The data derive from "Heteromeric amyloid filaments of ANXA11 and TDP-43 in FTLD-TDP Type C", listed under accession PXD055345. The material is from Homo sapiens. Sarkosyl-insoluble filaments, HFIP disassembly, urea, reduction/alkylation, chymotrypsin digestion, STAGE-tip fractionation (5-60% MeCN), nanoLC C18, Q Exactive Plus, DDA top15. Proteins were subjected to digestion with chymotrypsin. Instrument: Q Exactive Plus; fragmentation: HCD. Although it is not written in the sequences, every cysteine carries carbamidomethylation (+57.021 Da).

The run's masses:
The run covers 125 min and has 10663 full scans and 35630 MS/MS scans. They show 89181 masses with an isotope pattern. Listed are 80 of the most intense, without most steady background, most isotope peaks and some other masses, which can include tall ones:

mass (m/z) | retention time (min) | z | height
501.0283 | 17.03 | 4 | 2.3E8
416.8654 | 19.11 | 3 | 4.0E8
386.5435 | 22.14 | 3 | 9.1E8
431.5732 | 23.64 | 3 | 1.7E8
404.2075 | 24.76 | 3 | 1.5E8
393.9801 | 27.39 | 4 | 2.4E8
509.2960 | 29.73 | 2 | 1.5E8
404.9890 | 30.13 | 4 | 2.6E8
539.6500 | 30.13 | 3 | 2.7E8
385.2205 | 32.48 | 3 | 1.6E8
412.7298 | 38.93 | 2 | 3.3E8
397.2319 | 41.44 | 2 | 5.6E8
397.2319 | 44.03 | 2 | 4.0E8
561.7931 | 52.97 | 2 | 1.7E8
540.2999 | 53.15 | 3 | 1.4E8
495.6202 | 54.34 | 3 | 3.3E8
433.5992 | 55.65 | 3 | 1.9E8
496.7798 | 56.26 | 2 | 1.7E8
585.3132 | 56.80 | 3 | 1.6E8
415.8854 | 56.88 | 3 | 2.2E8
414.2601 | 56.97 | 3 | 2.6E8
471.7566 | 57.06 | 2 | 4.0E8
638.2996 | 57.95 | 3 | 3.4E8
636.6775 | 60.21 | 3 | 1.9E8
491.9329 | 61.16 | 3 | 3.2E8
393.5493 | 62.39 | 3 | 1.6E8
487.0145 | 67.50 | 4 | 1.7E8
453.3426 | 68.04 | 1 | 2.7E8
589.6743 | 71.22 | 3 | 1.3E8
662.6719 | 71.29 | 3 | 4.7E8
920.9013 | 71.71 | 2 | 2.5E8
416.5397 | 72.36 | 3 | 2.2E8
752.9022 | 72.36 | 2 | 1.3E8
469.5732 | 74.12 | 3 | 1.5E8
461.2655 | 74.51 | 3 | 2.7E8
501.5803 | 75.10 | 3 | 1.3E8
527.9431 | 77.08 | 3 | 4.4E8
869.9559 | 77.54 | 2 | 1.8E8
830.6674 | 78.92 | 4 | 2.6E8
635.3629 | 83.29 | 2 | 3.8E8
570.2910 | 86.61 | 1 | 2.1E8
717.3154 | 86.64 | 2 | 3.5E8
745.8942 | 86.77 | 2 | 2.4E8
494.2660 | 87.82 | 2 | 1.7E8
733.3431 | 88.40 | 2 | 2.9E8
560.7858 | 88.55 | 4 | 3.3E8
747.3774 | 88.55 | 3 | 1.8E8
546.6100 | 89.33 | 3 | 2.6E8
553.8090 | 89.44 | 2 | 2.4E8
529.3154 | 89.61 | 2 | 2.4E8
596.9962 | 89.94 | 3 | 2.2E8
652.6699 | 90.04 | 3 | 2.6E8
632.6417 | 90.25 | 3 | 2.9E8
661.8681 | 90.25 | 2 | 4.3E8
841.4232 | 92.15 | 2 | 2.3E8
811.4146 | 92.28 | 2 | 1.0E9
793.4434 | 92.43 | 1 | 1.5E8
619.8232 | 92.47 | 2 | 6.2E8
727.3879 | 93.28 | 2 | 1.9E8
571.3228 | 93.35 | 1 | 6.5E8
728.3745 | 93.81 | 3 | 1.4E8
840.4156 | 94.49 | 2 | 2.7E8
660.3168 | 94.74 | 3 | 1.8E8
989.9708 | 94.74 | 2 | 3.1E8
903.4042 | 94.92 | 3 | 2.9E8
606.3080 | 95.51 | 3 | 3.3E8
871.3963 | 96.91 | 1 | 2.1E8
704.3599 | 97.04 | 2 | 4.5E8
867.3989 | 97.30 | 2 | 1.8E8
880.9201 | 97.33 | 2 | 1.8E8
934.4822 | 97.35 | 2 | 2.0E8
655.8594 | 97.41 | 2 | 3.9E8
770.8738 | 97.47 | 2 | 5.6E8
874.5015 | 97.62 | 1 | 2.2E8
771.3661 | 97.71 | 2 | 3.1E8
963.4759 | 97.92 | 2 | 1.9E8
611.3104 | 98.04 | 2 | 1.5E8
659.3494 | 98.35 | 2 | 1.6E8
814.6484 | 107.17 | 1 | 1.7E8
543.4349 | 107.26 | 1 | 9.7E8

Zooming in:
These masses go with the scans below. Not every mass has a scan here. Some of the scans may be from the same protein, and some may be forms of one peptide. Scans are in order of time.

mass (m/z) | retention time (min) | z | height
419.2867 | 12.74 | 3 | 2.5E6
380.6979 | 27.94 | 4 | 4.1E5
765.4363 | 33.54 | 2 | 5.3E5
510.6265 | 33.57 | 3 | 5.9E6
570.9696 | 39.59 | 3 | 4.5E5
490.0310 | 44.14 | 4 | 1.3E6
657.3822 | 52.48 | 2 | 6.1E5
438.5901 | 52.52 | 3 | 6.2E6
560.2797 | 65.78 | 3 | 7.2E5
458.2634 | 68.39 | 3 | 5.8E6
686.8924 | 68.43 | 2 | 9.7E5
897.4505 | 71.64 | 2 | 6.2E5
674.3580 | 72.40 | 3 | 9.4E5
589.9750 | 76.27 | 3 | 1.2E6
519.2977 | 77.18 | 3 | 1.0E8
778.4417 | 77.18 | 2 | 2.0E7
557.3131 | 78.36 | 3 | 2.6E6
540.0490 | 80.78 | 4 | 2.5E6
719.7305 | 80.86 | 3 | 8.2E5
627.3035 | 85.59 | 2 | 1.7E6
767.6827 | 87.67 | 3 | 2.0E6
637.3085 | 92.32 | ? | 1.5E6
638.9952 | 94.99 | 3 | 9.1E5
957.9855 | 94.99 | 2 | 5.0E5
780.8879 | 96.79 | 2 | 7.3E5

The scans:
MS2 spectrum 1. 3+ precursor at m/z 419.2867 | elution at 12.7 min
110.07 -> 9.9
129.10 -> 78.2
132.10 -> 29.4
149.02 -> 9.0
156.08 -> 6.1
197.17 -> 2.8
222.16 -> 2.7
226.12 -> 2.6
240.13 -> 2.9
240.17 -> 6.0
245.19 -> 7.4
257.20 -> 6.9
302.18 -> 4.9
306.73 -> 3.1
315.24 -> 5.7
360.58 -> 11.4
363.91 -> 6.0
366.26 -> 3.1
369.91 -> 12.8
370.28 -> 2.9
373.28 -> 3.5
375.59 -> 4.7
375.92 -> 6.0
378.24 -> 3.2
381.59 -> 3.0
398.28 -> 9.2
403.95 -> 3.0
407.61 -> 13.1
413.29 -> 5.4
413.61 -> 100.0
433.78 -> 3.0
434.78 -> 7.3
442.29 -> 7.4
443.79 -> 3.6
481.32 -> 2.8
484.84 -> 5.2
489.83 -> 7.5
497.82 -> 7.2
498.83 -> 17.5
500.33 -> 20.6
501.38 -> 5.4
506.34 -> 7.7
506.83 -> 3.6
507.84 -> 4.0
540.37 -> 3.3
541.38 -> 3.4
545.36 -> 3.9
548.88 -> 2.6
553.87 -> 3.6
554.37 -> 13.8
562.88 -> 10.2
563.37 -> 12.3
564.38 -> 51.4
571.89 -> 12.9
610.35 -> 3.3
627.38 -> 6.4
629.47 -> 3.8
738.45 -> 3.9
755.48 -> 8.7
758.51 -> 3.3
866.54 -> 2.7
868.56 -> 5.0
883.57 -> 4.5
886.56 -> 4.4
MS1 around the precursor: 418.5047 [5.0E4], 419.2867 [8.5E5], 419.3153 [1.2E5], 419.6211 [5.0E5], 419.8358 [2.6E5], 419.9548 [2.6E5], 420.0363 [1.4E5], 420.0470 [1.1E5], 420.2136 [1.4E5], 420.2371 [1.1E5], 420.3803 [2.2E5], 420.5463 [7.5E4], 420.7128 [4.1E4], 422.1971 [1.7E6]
Peptide matches:
  KKIQEKKKIL - 99%
Source protein: V-type proton ATPase subunit D (ATP6V1D, Q9Y5K8)
Assignments:
132.10,y1
245.19,y2
373.28,y3
629.47,y5
315.24,y5^2
758.51,y6
886.56,y7
443.79,y7^2
500.33,y8^2
564.38,y9^2
257.20,b2
129.10,b2^2
370.28,b3
627.38,b5
755.48,b6
378.24,b6^2
883.57,b7
442.29,b7^2
506.34,b8^2
562.88,b9^2
306.73,y5-NH3^2
868.56,y7-H2O
434.78,y7-H2O^2
240.17,b2-NH3
481.32,b4-NH3
610.35,b5-NH3
738.45,b6-NH3
866.54,b7-NH3
433.78,b7-NH3^2
497.82,b8-NH3^2
553.87,b9-H2O^2
554.37,b9-NH3^2
413.29,precursor-H2O^3
413.61,precursor-NH3^3

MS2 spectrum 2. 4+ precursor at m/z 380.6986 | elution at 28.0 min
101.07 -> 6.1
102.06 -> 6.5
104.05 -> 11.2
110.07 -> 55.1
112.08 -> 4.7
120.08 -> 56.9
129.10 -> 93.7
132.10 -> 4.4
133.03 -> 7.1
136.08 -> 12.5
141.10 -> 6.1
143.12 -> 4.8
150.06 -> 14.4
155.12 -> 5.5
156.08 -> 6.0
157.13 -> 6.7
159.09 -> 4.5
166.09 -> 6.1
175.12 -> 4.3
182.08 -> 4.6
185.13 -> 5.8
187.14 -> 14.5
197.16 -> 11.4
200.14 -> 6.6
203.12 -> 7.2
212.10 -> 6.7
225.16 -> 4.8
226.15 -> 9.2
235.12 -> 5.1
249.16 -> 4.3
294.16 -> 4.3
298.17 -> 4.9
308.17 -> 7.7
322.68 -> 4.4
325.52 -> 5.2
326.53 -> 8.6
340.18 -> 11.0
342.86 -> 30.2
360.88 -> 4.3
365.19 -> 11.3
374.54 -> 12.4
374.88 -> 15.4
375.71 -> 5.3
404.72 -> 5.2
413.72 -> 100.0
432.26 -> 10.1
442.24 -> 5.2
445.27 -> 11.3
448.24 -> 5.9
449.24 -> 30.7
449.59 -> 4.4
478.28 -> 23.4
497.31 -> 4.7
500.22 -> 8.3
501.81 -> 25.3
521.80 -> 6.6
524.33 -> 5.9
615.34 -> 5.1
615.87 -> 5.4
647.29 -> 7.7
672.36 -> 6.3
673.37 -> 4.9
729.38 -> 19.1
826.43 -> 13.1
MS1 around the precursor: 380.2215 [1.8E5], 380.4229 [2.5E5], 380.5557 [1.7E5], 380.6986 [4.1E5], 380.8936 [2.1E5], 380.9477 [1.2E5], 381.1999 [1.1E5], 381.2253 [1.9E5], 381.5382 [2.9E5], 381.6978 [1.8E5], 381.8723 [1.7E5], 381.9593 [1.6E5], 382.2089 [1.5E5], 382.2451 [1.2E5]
Peptide matches: unassigned
Several fragments fit a peptide of similar m/z: KLAPGGHVGRF (3+, m/z 380.22): y1 166.09, y4 478.28, y5 615.34, y6 672.36, y7 729.38, y8 826.43

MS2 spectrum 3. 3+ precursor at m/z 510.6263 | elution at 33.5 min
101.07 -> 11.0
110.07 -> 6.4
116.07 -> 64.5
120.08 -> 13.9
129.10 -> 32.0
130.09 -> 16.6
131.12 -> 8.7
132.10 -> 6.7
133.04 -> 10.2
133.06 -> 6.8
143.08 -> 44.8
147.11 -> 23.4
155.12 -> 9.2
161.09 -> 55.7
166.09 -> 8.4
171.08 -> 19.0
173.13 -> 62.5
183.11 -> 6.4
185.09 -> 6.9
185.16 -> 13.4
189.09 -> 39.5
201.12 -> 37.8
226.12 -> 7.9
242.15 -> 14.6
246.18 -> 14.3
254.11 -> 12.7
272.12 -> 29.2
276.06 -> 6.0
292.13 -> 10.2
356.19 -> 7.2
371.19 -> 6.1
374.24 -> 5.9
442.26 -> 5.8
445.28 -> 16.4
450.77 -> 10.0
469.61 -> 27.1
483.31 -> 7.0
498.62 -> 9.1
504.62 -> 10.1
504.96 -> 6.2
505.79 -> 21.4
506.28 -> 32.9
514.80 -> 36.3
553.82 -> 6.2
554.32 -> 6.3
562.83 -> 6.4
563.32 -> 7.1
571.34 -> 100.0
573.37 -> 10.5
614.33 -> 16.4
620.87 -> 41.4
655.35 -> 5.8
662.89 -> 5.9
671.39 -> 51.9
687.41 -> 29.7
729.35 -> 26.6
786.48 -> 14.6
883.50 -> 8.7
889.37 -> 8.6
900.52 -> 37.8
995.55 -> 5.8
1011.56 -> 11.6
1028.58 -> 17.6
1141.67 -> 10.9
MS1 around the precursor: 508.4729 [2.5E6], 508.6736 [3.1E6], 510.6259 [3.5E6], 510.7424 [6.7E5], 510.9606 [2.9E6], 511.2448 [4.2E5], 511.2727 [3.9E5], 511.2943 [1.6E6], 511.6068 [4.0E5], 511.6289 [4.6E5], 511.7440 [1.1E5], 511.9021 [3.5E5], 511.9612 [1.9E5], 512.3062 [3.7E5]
Peptide matches:
  STTVIQNVNKAQVK - 99%
Source protein: V-type proton ATPase subunit D (ATP6V1D, Q9Y5K8)
Assignments:
147.11,y1
246.18,y2
374.24,y3
445.28,y4
573.37,y5
687.41,y6
786.48,y7
900.52,y8
450.77,y8^2
1028.58,y9
514.80,y9^2
1141.67,y10
571.34,y10^2
620.87,y11^2
671.39,y12^2
189.09,b2
129.10,y1-H2O
130.09,y1-NH3
883.50,y8-NH3
1011.56,y9-NH3
506.28,y9-NH3^2
562.83,y10-NH3^2
662.89,y12-NH3^2
171.08,b2-H2O
272.12,b3-H2O
371.19,b4-H2O
161.09,a2
504.62,precursor-H2O^3
173.13,internal TV-CO
183.11,internal TV-H2O
201.12,internal TV
242.15,internal IQ
356.19,internal IQN
442.26,internal TVIQ
101.07,imm. Q

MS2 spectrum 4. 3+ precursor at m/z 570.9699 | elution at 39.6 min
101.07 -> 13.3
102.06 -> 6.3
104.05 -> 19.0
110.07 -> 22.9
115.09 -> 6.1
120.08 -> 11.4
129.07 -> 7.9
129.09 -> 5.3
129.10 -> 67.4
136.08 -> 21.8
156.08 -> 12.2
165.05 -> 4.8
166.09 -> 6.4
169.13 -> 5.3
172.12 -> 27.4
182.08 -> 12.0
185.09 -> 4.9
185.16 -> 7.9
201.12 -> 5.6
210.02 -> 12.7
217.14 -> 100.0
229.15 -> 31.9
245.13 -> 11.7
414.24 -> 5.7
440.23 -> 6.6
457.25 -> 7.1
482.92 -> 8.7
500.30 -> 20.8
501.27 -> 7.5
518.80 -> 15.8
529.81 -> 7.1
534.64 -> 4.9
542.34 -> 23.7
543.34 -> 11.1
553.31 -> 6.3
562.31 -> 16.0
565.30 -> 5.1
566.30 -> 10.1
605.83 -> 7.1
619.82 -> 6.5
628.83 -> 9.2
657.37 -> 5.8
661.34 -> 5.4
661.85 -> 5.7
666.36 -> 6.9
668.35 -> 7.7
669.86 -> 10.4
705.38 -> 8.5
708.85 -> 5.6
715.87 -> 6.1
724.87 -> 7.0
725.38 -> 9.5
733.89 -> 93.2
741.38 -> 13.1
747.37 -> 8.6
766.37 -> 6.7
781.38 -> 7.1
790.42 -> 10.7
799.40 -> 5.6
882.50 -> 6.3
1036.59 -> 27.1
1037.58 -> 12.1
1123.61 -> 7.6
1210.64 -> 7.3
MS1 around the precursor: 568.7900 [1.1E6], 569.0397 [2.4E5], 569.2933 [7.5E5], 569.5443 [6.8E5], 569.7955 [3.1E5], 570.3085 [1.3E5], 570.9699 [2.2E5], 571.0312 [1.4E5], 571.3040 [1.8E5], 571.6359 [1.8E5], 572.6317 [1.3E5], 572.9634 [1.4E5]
Peptide matches:
  MIGAQSSPGPKRPGNTL - 99%
Source protein: Triple functional domain protein (TRIO, O75962)
Assignments:
501.27,y5
657.37,y6
1036.59,y10
518.80,y10^2
1123.61,y11
562.31,y11^2
669.86,y13^2
705.38,y14^2
733.89,y15^2
790.42,y16^2
245.13,b2
1210.64,b12
605.83,b12^2
553.31,y11-H2O^2
661.34,y13-NH3^2
724.87,y15-H2O^2
725.38,y15-NH3^2
217.14,a2
565.30,precursor-NH3^3
129.07,internal GA
185.09,internal SP
101.07,imm. Q
104.05,imm. M

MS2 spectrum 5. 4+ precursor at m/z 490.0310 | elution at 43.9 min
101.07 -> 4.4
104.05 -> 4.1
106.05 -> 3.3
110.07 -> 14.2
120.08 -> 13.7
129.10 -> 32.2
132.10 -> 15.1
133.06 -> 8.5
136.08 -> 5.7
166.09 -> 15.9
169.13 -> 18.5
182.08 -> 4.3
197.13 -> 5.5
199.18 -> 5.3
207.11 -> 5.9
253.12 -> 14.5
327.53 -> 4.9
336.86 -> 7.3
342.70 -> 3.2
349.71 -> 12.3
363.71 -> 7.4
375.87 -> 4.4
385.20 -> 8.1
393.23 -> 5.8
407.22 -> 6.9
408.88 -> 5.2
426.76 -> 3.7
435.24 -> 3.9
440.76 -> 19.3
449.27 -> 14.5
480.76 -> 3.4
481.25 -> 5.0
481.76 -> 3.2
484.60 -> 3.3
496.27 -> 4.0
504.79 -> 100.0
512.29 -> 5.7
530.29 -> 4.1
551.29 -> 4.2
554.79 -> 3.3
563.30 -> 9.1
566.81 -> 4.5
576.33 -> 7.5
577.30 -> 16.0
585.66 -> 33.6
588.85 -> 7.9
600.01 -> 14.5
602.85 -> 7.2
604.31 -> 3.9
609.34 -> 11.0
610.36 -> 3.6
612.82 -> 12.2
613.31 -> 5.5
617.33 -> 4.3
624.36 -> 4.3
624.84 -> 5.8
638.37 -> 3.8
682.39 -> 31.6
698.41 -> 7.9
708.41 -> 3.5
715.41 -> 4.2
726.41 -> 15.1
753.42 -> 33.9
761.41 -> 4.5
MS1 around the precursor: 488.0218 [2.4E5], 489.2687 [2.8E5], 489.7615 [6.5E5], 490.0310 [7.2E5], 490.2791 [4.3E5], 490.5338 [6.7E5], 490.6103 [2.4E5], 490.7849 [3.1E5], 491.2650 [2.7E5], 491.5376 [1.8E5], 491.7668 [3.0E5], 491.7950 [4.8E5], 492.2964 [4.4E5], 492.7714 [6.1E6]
Peptide matches:
  AARQTRPVQPVAPRPEAL - 90%
Source protein: Guanine nucleotide exchange factor DBS (MCF2L, O15068)
Assignments:
132.10,y1
682.39,y6
753.42,y7
715.41,y13^2
342.70,b6^2
440.76,b8^2
504.79,b9^2
336.86,b9^3
602.85,b11^2
638.37,b12^2
585.66,b16^3
609.34,b17^3
496.27,b9-NH3^2
169.13,internal PV-CO
197.13,internal PV
551.29,internal PRPEA
101.07,imm. Q

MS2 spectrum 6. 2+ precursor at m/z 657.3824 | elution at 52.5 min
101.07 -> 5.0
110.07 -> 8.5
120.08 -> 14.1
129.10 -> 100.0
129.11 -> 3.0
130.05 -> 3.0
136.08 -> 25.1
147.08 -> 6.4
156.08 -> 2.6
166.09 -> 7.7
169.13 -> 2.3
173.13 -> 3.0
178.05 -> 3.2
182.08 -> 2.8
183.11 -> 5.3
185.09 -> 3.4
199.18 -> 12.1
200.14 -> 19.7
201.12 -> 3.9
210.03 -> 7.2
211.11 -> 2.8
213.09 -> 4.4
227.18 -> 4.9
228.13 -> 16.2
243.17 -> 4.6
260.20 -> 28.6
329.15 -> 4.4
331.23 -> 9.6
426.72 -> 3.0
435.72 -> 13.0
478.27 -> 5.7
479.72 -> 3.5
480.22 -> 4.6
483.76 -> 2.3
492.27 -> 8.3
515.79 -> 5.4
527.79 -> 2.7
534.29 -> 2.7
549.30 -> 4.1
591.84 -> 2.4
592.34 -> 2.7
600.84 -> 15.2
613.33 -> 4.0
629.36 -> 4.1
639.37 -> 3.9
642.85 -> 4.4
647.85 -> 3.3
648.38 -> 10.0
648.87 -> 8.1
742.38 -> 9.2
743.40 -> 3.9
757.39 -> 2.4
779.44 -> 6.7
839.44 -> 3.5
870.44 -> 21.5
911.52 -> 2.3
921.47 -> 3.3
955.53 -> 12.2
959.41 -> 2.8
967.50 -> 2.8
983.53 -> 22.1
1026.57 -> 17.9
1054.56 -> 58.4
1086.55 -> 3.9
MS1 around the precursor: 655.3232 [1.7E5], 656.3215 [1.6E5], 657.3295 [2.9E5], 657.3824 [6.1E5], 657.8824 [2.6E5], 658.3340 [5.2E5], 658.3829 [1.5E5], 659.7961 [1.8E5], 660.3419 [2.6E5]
Peptide matches:
  TGLARGGEQLAKL - 99%
Source protein: V-type proton ATPase subunit D (ATP6V1D, Q9Y5K8)
Assignments:
260.20,y2
331.23,y3
742.38,b8
870.44,b9
435.72,b9^2
983.53,b10
492.27,b10^2
1054.56,b11
527.79,b11^2
591.84,b12^2
243.17,y2-NH3
426.72,b9-H2O^2
483.76,b10-NH3^2
955.53,a10
1026.57,a11
648.38,precursor-H2O^2
648.87,precursor-NH3^2
101.07,imm. Q
129.11,imm. R
592.34,b12^2+i

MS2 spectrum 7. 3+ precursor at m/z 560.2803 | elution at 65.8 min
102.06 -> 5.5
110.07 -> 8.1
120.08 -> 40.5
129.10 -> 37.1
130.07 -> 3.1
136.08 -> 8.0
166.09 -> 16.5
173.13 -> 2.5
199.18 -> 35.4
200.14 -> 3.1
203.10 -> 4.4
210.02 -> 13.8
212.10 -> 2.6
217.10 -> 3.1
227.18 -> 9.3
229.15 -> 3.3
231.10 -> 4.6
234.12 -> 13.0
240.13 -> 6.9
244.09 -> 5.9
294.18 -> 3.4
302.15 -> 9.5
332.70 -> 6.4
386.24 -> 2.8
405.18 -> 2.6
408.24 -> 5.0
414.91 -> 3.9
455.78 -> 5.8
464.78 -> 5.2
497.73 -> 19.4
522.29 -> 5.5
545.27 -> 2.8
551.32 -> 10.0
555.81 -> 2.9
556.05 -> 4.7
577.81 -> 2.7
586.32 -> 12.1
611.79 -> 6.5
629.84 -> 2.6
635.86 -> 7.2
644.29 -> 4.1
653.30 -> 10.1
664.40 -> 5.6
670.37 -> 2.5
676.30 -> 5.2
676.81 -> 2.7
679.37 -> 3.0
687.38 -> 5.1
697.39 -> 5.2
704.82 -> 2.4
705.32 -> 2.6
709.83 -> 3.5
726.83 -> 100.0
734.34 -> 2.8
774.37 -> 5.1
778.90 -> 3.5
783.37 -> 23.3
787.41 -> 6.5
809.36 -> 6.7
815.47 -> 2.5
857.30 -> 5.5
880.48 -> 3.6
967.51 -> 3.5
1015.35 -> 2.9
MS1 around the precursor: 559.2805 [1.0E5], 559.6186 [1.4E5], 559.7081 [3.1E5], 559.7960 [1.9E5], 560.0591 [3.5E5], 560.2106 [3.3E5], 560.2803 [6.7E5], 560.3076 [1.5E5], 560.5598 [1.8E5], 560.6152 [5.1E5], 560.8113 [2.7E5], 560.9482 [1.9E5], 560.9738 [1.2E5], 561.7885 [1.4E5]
Peptide matches:
  IITELDEREREEF - 99%
Source protein: V-type proton ATPase subunit D (ATP6V1D, Q9Y5K8)
Assignments:
166.09,y1
497.73,y7^2
611.79,y9^2
676.30,y10^2
726.83,y11^2
783.37,y12^2
227.18,b2
774.37,y12-H2O^2
199.18,a2
203.10,internal TE-CO
231.10,internal TE
102.06,imm. E
120.08,imm. F
Likely interfering peptide: ISRSKDKLDQVSSEIKEKF (4+, m/z 560.06): y2 294.18, y4 551.32, y5 664.40, b6 687.38, b7 815.47, y7 880.48, y8 967.51

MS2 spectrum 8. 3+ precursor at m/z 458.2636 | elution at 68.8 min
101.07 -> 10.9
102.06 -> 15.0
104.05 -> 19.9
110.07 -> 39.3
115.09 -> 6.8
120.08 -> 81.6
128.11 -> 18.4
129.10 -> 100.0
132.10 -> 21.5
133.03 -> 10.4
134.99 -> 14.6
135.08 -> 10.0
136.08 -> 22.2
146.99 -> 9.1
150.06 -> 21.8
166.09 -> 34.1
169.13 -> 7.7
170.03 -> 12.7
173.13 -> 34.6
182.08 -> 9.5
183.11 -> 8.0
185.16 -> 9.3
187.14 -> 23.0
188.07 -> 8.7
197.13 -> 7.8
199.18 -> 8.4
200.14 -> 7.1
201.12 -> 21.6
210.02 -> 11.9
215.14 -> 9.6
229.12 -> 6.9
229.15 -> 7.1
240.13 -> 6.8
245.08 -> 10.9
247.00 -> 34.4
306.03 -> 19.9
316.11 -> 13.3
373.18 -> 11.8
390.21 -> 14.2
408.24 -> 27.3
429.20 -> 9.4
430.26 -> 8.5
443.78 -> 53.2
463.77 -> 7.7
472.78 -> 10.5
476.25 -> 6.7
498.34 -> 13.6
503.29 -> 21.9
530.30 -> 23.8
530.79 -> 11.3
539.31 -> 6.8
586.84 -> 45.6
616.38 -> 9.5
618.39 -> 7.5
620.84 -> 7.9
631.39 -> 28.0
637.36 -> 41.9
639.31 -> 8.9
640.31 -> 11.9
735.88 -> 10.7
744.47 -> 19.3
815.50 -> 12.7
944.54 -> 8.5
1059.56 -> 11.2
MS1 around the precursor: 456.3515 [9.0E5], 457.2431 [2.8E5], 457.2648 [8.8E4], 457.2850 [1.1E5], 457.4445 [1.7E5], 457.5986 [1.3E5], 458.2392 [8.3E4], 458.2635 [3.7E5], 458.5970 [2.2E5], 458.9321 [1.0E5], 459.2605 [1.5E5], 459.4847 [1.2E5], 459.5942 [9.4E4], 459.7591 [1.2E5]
Peptide matches:
  VTLDEAIKITNR - 99%
Source protein: V-type proton ATPase subunit D (ATP6V1D, Q9Y5K8)
Assignments:
390.21,y3
503.29,y4
631.39,y5
744.47,y6
815.50,y7
944.54,y8
472.78,y8^2
1059.56,y9
530.30,y9^2
586.84,y10^2
637.36,y11^2
201.12,b2
373.18,y3-NH3
463.77,y8-H2O^2
183.11,b2-H2O
173.13,a2
316.11,internal DEA
429.20,internal LDEA
102.06,imm. E

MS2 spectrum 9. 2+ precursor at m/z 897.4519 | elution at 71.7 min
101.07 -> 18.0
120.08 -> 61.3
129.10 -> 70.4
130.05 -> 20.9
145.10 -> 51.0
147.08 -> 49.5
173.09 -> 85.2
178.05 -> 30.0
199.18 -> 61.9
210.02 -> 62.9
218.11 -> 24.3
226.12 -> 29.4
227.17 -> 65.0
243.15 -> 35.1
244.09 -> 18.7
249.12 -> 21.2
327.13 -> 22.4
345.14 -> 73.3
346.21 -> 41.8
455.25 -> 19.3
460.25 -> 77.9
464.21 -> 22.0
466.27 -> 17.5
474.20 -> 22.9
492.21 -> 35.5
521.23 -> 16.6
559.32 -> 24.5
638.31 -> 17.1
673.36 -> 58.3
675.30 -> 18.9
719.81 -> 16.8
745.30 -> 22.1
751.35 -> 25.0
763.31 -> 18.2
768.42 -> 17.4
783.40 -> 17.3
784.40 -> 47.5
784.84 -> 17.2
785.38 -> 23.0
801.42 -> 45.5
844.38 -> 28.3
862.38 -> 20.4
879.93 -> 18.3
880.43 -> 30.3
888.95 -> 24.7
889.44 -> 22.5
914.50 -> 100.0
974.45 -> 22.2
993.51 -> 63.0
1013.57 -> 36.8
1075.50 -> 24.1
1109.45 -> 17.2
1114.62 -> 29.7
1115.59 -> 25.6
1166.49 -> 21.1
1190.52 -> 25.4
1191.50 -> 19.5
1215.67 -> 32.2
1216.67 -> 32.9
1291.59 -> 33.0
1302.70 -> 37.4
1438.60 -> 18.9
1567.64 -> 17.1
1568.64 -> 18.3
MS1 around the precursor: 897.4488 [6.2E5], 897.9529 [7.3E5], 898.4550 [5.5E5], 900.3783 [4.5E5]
Peptide matches:
  TAGDFSTTVIQNVNKAQ - 99%
Source protein: V-type proton ATPase subunit D (ATP6V1D, Q9Y5K8)
Assignments:
147.08,y1
218.11,y2
346.21,y3
460.25,y4
559.32,y5
673.36,y6
801.42,y7
914.50,y8
1013.57,y9
1114.62,y10
1215.67,y11
1302.70,y12
173.09,b2
345.14,b4
492.21,b5
130.05,y1-NH3
784.40,y7-NH3
327.13,b4-H2O
474.20,b5-H2O
145.10,a2
464.21,a5
888.95,precursor-NH3^2
243.15,internal NK
244.09,internal AGD
101.07,imm. Q
120.08,imm. F
1216.67,y11+i

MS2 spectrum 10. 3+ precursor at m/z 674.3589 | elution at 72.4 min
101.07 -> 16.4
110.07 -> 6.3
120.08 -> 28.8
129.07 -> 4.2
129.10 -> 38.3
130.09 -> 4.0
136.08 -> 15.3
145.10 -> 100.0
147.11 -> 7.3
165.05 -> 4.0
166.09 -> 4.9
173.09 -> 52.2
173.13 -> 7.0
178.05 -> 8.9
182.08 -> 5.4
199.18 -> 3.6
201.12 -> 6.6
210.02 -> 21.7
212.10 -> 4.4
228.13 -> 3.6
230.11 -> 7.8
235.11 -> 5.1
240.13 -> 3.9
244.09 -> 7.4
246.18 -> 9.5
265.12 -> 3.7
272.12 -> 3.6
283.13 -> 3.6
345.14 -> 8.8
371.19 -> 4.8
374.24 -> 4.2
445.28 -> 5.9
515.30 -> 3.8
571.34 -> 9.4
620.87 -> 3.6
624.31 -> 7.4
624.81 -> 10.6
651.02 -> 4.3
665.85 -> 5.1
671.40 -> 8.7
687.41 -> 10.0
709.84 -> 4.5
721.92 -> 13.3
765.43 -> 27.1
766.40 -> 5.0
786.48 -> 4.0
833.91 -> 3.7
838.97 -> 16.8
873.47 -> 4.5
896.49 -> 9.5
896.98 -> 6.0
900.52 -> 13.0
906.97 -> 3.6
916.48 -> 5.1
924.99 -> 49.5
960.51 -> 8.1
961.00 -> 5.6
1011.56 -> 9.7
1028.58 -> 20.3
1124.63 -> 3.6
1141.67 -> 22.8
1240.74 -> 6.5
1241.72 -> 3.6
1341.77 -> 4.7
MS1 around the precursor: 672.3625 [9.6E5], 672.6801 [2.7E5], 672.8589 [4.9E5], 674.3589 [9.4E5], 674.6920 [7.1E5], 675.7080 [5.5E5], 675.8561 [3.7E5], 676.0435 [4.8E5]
Against scan 9, the neutral mass is about 227.17 Da heavier. Recurring here: scan 9's b2 and b4. Moved by the same mass: scan 9's y1 to 374.24 (y3 here), y2 to 445.28 (y4 here), y4 to 687.41 (y6 here), y5 to 786.48 (y7 here), y6 to 900.52 (y8 here).
Peptide matches:
  TAGDFSTTVIQNVNKAQVK - 99%
Source protein: V-type proton ATPase subunit D (ATP6V1D, Q9Y5K8)
Assignments:
147.11,y1
246.18,y2
374.24,y3
445.28,y4
687.41,y6
786.48,y7
900.52,y8
1028.58,y9
1141.67,y10
571.34,y10^2
1240.74,y11
620.87,y11^2
1341.77,y12
671.40,y12^2
721.92,y13^2
765.43,y14^2
838.97,y15^2
896.49,y16^2
924.99,y17^2
960.51,y18^2
173.09,b2
230.11,b3
345.14,b4
129.10,y1-H2O
130.09,y1-NH3
1011.56,y9-NH3
1124.63,y10-NH3
916.48,y17-NH3^2
212.10,b3-H2O
145.10,a2
129.07,internal AG
173.13,internal TV-CO
201.12,internal TV
228.13,internal QV
235.11,internal FS
244.09,internal AGD
101.07,imm. Q
120.08,imm. F

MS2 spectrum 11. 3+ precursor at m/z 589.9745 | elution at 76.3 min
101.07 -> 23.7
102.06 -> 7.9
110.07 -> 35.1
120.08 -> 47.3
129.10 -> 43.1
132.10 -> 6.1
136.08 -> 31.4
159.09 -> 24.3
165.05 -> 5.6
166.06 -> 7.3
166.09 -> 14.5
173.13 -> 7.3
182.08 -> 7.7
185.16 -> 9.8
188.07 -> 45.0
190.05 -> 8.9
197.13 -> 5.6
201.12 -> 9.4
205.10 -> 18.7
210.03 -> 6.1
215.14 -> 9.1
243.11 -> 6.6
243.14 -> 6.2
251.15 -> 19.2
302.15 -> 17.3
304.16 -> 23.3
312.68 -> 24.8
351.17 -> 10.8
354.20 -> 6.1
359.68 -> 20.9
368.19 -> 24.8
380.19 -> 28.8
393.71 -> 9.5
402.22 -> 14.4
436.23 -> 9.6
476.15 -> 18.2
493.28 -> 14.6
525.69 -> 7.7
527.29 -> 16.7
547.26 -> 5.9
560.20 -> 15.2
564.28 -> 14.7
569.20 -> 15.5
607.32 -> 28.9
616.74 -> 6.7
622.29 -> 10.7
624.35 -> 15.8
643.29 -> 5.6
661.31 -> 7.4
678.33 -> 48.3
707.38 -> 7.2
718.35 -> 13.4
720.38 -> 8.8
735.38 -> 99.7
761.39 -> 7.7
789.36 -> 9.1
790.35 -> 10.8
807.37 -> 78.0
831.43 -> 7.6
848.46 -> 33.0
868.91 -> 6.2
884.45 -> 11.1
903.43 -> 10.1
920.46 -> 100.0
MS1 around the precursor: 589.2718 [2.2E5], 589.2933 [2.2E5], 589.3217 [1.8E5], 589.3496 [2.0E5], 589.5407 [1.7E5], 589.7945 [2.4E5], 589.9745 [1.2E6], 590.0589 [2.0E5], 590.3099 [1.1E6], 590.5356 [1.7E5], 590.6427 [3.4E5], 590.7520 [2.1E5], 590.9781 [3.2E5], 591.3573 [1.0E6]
Peptide matches:
  IHEINQILENQRNF - 99%
Source protein: Triple functional domain protein (TRIO, O75962)
Assignments:
166.09,y1
436.23,y3
564.28,y4
678.33,y5
807.37,y6
920.46,y7
251.15,b2
380.19,b3
493.28,b4
607.32,b5
304.16,b5^2
735.38,b6
368.19,b6^2
848.46,b7
547.26,y4-NH3
661.31,y5-NH3
789.36,y6-H2O
790.35,y6-NH3
903.43,y7-NH3
718.35,b6-NH3
359.68,b6-NH3^2
831.43,b7-NH3
707.38,a6
215.14,internal EI-CO
243.11,internal NQ
243.14,internal EI
101.07,imm. Q
102.06,imm. E
110.07,imm. H
120.08,imm. F

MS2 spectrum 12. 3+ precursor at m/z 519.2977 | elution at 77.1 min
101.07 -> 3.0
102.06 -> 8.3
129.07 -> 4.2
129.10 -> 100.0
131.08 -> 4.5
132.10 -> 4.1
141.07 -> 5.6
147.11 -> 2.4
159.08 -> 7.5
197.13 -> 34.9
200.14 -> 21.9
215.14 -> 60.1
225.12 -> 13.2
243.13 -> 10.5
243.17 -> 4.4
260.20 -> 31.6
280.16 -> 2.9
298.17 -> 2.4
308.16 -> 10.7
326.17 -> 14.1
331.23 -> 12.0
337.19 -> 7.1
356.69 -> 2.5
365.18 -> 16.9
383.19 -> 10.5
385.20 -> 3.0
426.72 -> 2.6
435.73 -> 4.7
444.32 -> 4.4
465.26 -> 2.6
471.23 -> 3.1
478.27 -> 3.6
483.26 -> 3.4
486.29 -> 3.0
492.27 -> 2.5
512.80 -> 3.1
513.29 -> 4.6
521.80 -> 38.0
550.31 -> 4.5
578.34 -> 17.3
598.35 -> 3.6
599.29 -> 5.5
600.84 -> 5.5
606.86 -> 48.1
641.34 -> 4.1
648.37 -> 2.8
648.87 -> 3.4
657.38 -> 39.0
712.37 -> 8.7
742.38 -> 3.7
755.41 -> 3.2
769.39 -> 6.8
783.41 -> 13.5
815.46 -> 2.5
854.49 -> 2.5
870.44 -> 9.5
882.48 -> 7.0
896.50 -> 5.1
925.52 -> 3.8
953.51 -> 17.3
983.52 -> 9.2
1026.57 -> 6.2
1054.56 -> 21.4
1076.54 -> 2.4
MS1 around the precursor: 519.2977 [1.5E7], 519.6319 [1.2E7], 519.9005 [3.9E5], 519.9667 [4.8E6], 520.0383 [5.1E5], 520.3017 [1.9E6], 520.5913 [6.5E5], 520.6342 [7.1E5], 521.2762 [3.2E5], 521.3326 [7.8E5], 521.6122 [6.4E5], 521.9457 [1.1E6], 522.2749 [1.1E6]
Peptide matches:
  ELTGLARGGEQLAKL - 98%
Source protein: V-type proton ATPase subunit D (ATP6V1D, Q9Y5K8)
Assignments:
132.10,y1
260.20,y2
331.23,y3
444.32,y4
815.46,y8
486.29,y9^2
521.80,y10^2
578.34,y11^2
606.86,y12^2
657.38,y13^2
243.13,b2
243.17,y2-NH3
512.80,y10-H2O^2
648.37,y13-H2O^2
648.87,y13-NH3^2
225.12,b2-H2O
326.17,b3-H2O
383.19,b4-H2O
102.06,a1
215.14,a2
513.29,precursor-H2O^3
131.08,internal TG-CO
141.07,internal TG-H2O
159.08,internal TG
200.14,internal AK
101.07,imm. Q

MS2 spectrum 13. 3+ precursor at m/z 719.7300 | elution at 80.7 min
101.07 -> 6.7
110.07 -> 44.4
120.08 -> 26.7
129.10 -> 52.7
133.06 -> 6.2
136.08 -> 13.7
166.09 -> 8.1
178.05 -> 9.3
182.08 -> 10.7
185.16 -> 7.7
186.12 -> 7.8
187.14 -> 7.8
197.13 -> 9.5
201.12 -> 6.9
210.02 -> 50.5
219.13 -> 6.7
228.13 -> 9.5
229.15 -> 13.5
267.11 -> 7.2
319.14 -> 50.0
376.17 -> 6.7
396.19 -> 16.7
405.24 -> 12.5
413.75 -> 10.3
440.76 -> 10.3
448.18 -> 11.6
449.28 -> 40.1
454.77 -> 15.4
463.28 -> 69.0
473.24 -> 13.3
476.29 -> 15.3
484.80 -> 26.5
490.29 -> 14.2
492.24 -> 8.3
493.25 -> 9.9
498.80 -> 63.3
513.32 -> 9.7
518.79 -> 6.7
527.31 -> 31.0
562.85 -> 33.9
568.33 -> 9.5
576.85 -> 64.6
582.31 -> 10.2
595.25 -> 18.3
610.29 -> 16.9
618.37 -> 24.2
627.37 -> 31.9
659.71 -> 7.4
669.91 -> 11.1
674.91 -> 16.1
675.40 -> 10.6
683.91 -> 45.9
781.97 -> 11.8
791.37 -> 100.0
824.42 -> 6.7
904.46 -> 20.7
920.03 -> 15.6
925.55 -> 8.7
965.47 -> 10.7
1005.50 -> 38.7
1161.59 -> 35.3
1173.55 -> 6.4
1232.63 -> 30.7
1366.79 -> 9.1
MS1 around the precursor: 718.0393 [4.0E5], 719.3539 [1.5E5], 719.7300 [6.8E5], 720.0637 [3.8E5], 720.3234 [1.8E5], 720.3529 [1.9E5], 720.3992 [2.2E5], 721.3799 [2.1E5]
Peptide matches:
  IRAKKDNVAGVTLPVFEHY - 99%
Source protein: V-type proton ATPase subunit D (ATP6V1D, Q9Y5K8)
Assignments:
182.08,y1
319.14,y2
448.18,y3
595.25,y4
791.37,y6
396.19,y6^2
904.46,y7
1005.50,y8
1161.59,y10
1232.63,y11
413.75,b7^2
925.55,b8
463.28,b8^2
498.80,b9^2
527.31,b10^2
576.85,b11^2
627.37,b12^2
683.91,b13^2
781.97,b15^2
920.03,b17^2
405.24,b7-NH3^2
454.77,b8-NH3^2
490.29,b9-NH3^2
518.79,b10-NH3^2
568.33,b11-NH3^2
618.37,b12-H2O^2
674.91,b13-H2O^2
675.40,b13-NH3^2
197.13,internal PV
201.12,internal VT
228.13,internal VAG
267.11,internal EH
473.24,internal PVFE
110.07,imm. H
120.08,imm. F
136.08,imm. Y

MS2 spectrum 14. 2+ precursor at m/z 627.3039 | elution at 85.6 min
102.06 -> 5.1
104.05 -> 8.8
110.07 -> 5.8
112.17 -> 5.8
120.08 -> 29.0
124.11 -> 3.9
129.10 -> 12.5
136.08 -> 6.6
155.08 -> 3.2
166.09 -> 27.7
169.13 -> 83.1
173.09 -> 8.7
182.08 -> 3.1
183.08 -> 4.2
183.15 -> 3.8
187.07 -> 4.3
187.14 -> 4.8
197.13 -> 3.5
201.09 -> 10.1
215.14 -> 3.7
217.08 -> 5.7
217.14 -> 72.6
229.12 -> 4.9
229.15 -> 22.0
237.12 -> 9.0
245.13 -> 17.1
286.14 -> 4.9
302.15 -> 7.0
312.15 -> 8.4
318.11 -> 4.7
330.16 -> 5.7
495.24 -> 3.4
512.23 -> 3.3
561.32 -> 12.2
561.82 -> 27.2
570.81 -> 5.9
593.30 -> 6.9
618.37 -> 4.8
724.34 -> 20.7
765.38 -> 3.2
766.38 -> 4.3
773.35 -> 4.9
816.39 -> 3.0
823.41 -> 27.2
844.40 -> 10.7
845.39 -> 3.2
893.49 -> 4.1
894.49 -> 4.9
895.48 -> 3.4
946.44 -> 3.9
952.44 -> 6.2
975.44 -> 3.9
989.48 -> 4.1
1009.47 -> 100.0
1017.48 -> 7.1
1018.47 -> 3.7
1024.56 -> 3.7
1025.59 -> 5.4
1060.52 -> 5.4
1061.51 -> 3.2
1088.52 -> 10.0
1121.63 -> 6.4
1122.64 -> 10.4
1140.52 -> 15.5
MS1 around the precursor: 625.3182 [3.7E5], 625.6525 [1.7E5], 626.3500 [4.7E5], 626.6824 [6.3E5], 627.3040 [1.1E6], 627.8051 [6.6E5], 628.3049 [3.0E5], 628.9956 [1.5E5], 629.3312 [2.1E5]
Peptide matches:
  LMGEVMREAAF - 99%
Source protein: V-type proton ATPase subunit D (ATP6V1D, Q9Y5K8)
Assignments:
166.09,y1
237.12,y2
593.30,y5
724.34,y6
823.41,y7
952.44,y8
1009.47,y9
1140.52,y10
245.13,b2
302.15,b3
946.44,b8
1017.48,b9
1088.52,b10
217.14,a2
989.48,a9
1060.52,a10
173.09,internal EA-CO
183.08,internal EA-H2O
187.07,internal GE
201.09,internal EA
229.12,internal EV
286.14,internal GEV
318.11,internal MGE
102.06,imm. E
104.05,imm. M
120.08,imm. F

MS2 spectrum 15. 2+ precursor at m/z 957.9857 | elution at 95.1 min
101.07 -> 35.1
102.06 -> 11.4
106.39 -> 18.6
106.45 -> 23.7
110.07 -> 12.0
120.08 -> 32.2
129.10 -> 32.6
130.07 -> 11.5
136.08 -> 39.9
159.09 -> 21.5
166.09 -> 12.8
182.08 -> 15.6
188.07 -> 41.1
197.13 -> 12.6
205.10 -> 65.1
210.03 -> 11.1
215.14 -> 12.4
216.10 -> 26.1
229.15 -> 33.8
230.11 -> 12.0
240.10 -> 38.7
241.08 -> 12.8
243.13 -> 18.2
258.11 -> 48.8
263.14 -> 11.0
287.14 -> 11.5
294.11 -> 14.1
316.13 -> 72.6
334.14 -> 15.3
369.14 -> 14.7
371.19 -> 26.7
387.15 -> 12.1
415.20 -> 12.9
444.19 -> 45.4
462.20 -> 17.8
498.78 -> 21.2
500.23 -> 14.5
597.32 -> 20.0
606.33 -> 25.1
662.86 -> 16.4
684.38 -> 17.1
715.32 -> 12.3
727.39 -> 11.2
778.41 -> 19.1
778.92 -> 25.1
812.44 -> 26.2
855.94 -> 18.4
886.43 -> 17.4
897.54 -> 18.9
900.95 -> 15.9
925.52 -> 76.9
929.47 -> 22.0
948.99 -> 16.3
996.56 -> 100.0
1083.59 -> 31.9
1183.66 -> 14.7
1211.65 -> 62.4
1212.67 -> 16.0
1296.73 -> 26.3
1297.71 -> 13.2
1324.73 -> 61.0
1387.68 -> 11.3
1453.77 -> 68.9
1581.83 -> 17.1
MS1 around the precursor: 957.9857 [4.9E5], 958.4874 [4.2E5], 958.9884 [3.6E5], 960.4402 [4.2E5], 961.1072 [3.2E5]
Peptide matches:
  ASQQIRQIASQLEQEW - 99%
Source protein: Triple functional domain protein (TRIO, O75962)
Assignments:
205.10,y1
334.14,y2
462.20,y3
1387.68,y11
287.14,b3
415.20,b4
684.38,b6
812.44,b7
925.52,b8
996.56,b9
498.78,b9^2
1083.59,b10
1211.65,b11
606.33,b11^2
1324.73,b12
662.86,b12^2
1453.77,b13
727.39,b13^2
1581.83,b14
855.94,b15^2
316.13,y2-H2O
444.19,y3-H2O
597.32,b11-H2O^2
1183.66,a11
1296.73,a12
948.99,precursor-H2O^2
215.14,internal LE-CO
216.10,internal SQ
230.11,internal EQ-CO
240.10,internal EQ-H2O
243.13,internal LE
258.11,internal EQ
369.14,internal EQE-H2O
371.19,internal QLE
387.15,internal EQE
101.07,imm. Q
102.06,imm. E
159.09,imm. W

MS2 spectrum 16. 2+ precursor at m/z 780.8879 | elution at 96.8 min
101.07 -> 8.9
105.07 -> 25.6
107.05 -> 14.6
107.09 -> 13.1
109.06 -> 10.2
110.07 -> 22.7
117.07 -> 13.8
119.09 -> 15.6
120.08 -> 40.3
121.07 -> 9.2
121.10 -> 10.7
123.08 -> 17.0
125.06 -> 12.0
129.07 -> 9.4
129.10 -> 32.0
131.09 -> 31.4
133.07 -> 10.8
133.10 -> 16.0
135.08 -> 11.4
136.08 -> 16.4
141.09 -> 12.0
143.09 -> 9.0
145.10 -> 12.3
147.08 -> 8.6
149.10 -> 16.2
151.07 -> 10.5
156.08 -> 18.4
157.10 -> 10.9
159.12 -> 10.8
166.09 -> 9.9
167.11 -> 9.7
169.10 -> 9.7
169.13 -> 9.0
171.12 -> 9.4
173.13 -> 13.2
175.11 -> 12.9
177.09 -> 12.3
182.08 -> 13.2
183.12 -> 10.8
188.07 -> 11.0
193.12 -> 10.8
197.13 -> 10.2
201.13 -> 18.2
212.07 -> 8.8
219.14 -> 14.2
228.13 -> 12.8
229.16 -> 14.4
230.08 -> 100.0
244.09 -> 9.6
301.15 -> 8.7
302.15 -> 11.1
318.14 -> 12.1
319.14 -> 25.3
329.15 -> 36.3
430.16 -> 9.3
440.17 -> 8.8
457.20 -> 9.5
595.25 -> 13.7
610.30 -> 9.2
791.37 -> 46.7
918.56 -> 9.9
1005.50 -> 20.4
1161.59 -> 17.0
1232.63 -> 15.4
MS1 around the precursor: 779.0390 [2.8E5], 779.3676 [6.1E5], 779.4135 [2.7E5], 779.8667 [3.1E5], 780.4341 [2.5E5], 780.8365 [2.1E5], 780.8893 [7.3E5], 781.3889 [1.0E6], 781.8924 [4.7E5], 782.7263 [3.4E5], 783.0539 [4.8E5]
Compared with scan 13, this peptide measures about 596.41 Da lighter. The peaks in common include that scan's y1, y2, y4, y6, y8, y10 and y11. Moved by the same mass: that scan's b8 to 329.15 (b3 here).
Peptide matches:
  DNVAGVTLPVFEHY - 99%
Source protein: V-type proton ATPase subunit D (ATP6V1D, Q9Y5K8)
Assignments:
182.08,y1
319.14,y2
595.25,y4
791.37,y6
1005.50,y8
1161.59,y10
1232.63,y11
230.08,b2
329.15,b3
457.20,b5
212.07,b2-H2O
440.17,b5-NH3
301.15,a3
228.13,internal VAG
610.30,internal PVFEH
110.07,imm. H
120.08,imm. F
136.08,imm. Y

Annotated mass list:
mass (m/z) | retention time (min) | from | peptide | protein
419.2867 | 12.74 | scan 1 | KKIQEKKKIL | ATP6V1D
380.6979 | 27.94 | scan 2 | unassigned | -
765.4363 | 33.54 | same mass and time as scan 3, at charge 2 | STTVIQNVNKAQVK | ATP6V1D
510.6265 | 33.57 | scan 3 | STTVIQNVNKAQVK | ATP6V1D
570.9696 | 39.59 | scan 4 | MIGAQSSPGPKRPGNTL | TRIO
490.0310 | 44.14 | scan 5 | AARQTRPVQPVAPRPEAL | MCF2L
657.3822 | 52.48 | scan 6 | TGLARGGEQLAKL | ATP6V1D
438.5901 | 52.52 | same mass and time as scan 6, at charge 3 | TGLARGGEQLAKL | ATP6V1D
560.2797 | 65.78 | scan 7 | IITELDEREREEF | ATP6V1D
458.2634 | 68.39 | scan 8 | VTLDEAIKITNR | ATP6V1D
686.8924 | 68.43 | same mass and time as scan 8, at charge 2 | VTLDEAIKITNR | ATP6V1D
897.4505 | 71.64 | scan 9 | TAGDFSTTVIQNVNKAQ | ATP6V1D
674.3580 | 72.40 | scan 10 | TAGDFSTTVIQNVNKAQVK | ATP6V1D
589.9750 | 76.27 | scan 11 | IHEINQILENQRNF | TRIO
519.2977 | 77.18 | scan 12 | ELTGLARGGEQLAKL | ATP6V1D
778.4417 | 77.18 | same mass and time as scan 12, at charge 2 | ELTGLARGGEQLAKL | ATP6V1D
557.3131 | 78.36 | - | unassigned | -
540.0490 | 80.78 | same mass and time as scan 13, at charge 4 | IRAKKDNVAGVTLPVFEHY | ATP6V1D
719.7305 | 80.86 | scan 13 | IRAKKDNVAGVTLPVFEHY | ATP6V1D
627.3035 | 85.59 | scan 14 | LMGEVMREAAF | ATP6V1D
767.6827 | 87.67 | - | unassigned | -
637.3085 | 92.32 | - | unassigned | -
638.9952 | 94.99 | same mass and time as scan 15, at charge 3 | ASQQIRQIASQLEQEW | TRIO
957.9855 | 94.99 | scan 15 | ASQQIRQIASQLEQEW | TRIO
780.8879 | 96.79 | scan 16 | DNVAGVTLPVFEHY | ATP6V1D

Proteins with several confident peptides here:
- Scans 1, 3, 6, 7, 8, 9, 10, 12, 13, 14 and 16: 11 peptides of V-type proton ATPase subunit D (ATP6V1D, Q9Y5K8). These scans cover residues 57-67, 75-112, 120-134, 156-167, 187-199 and 203-212 of its 247 residues.
- Scans 4, 11 and 15: 3 peptides of Triple functional domain protein (TRIO, O75962). These scans cover residues 415-430, 1757-1773 and 2263-2276 of its 3097 residues.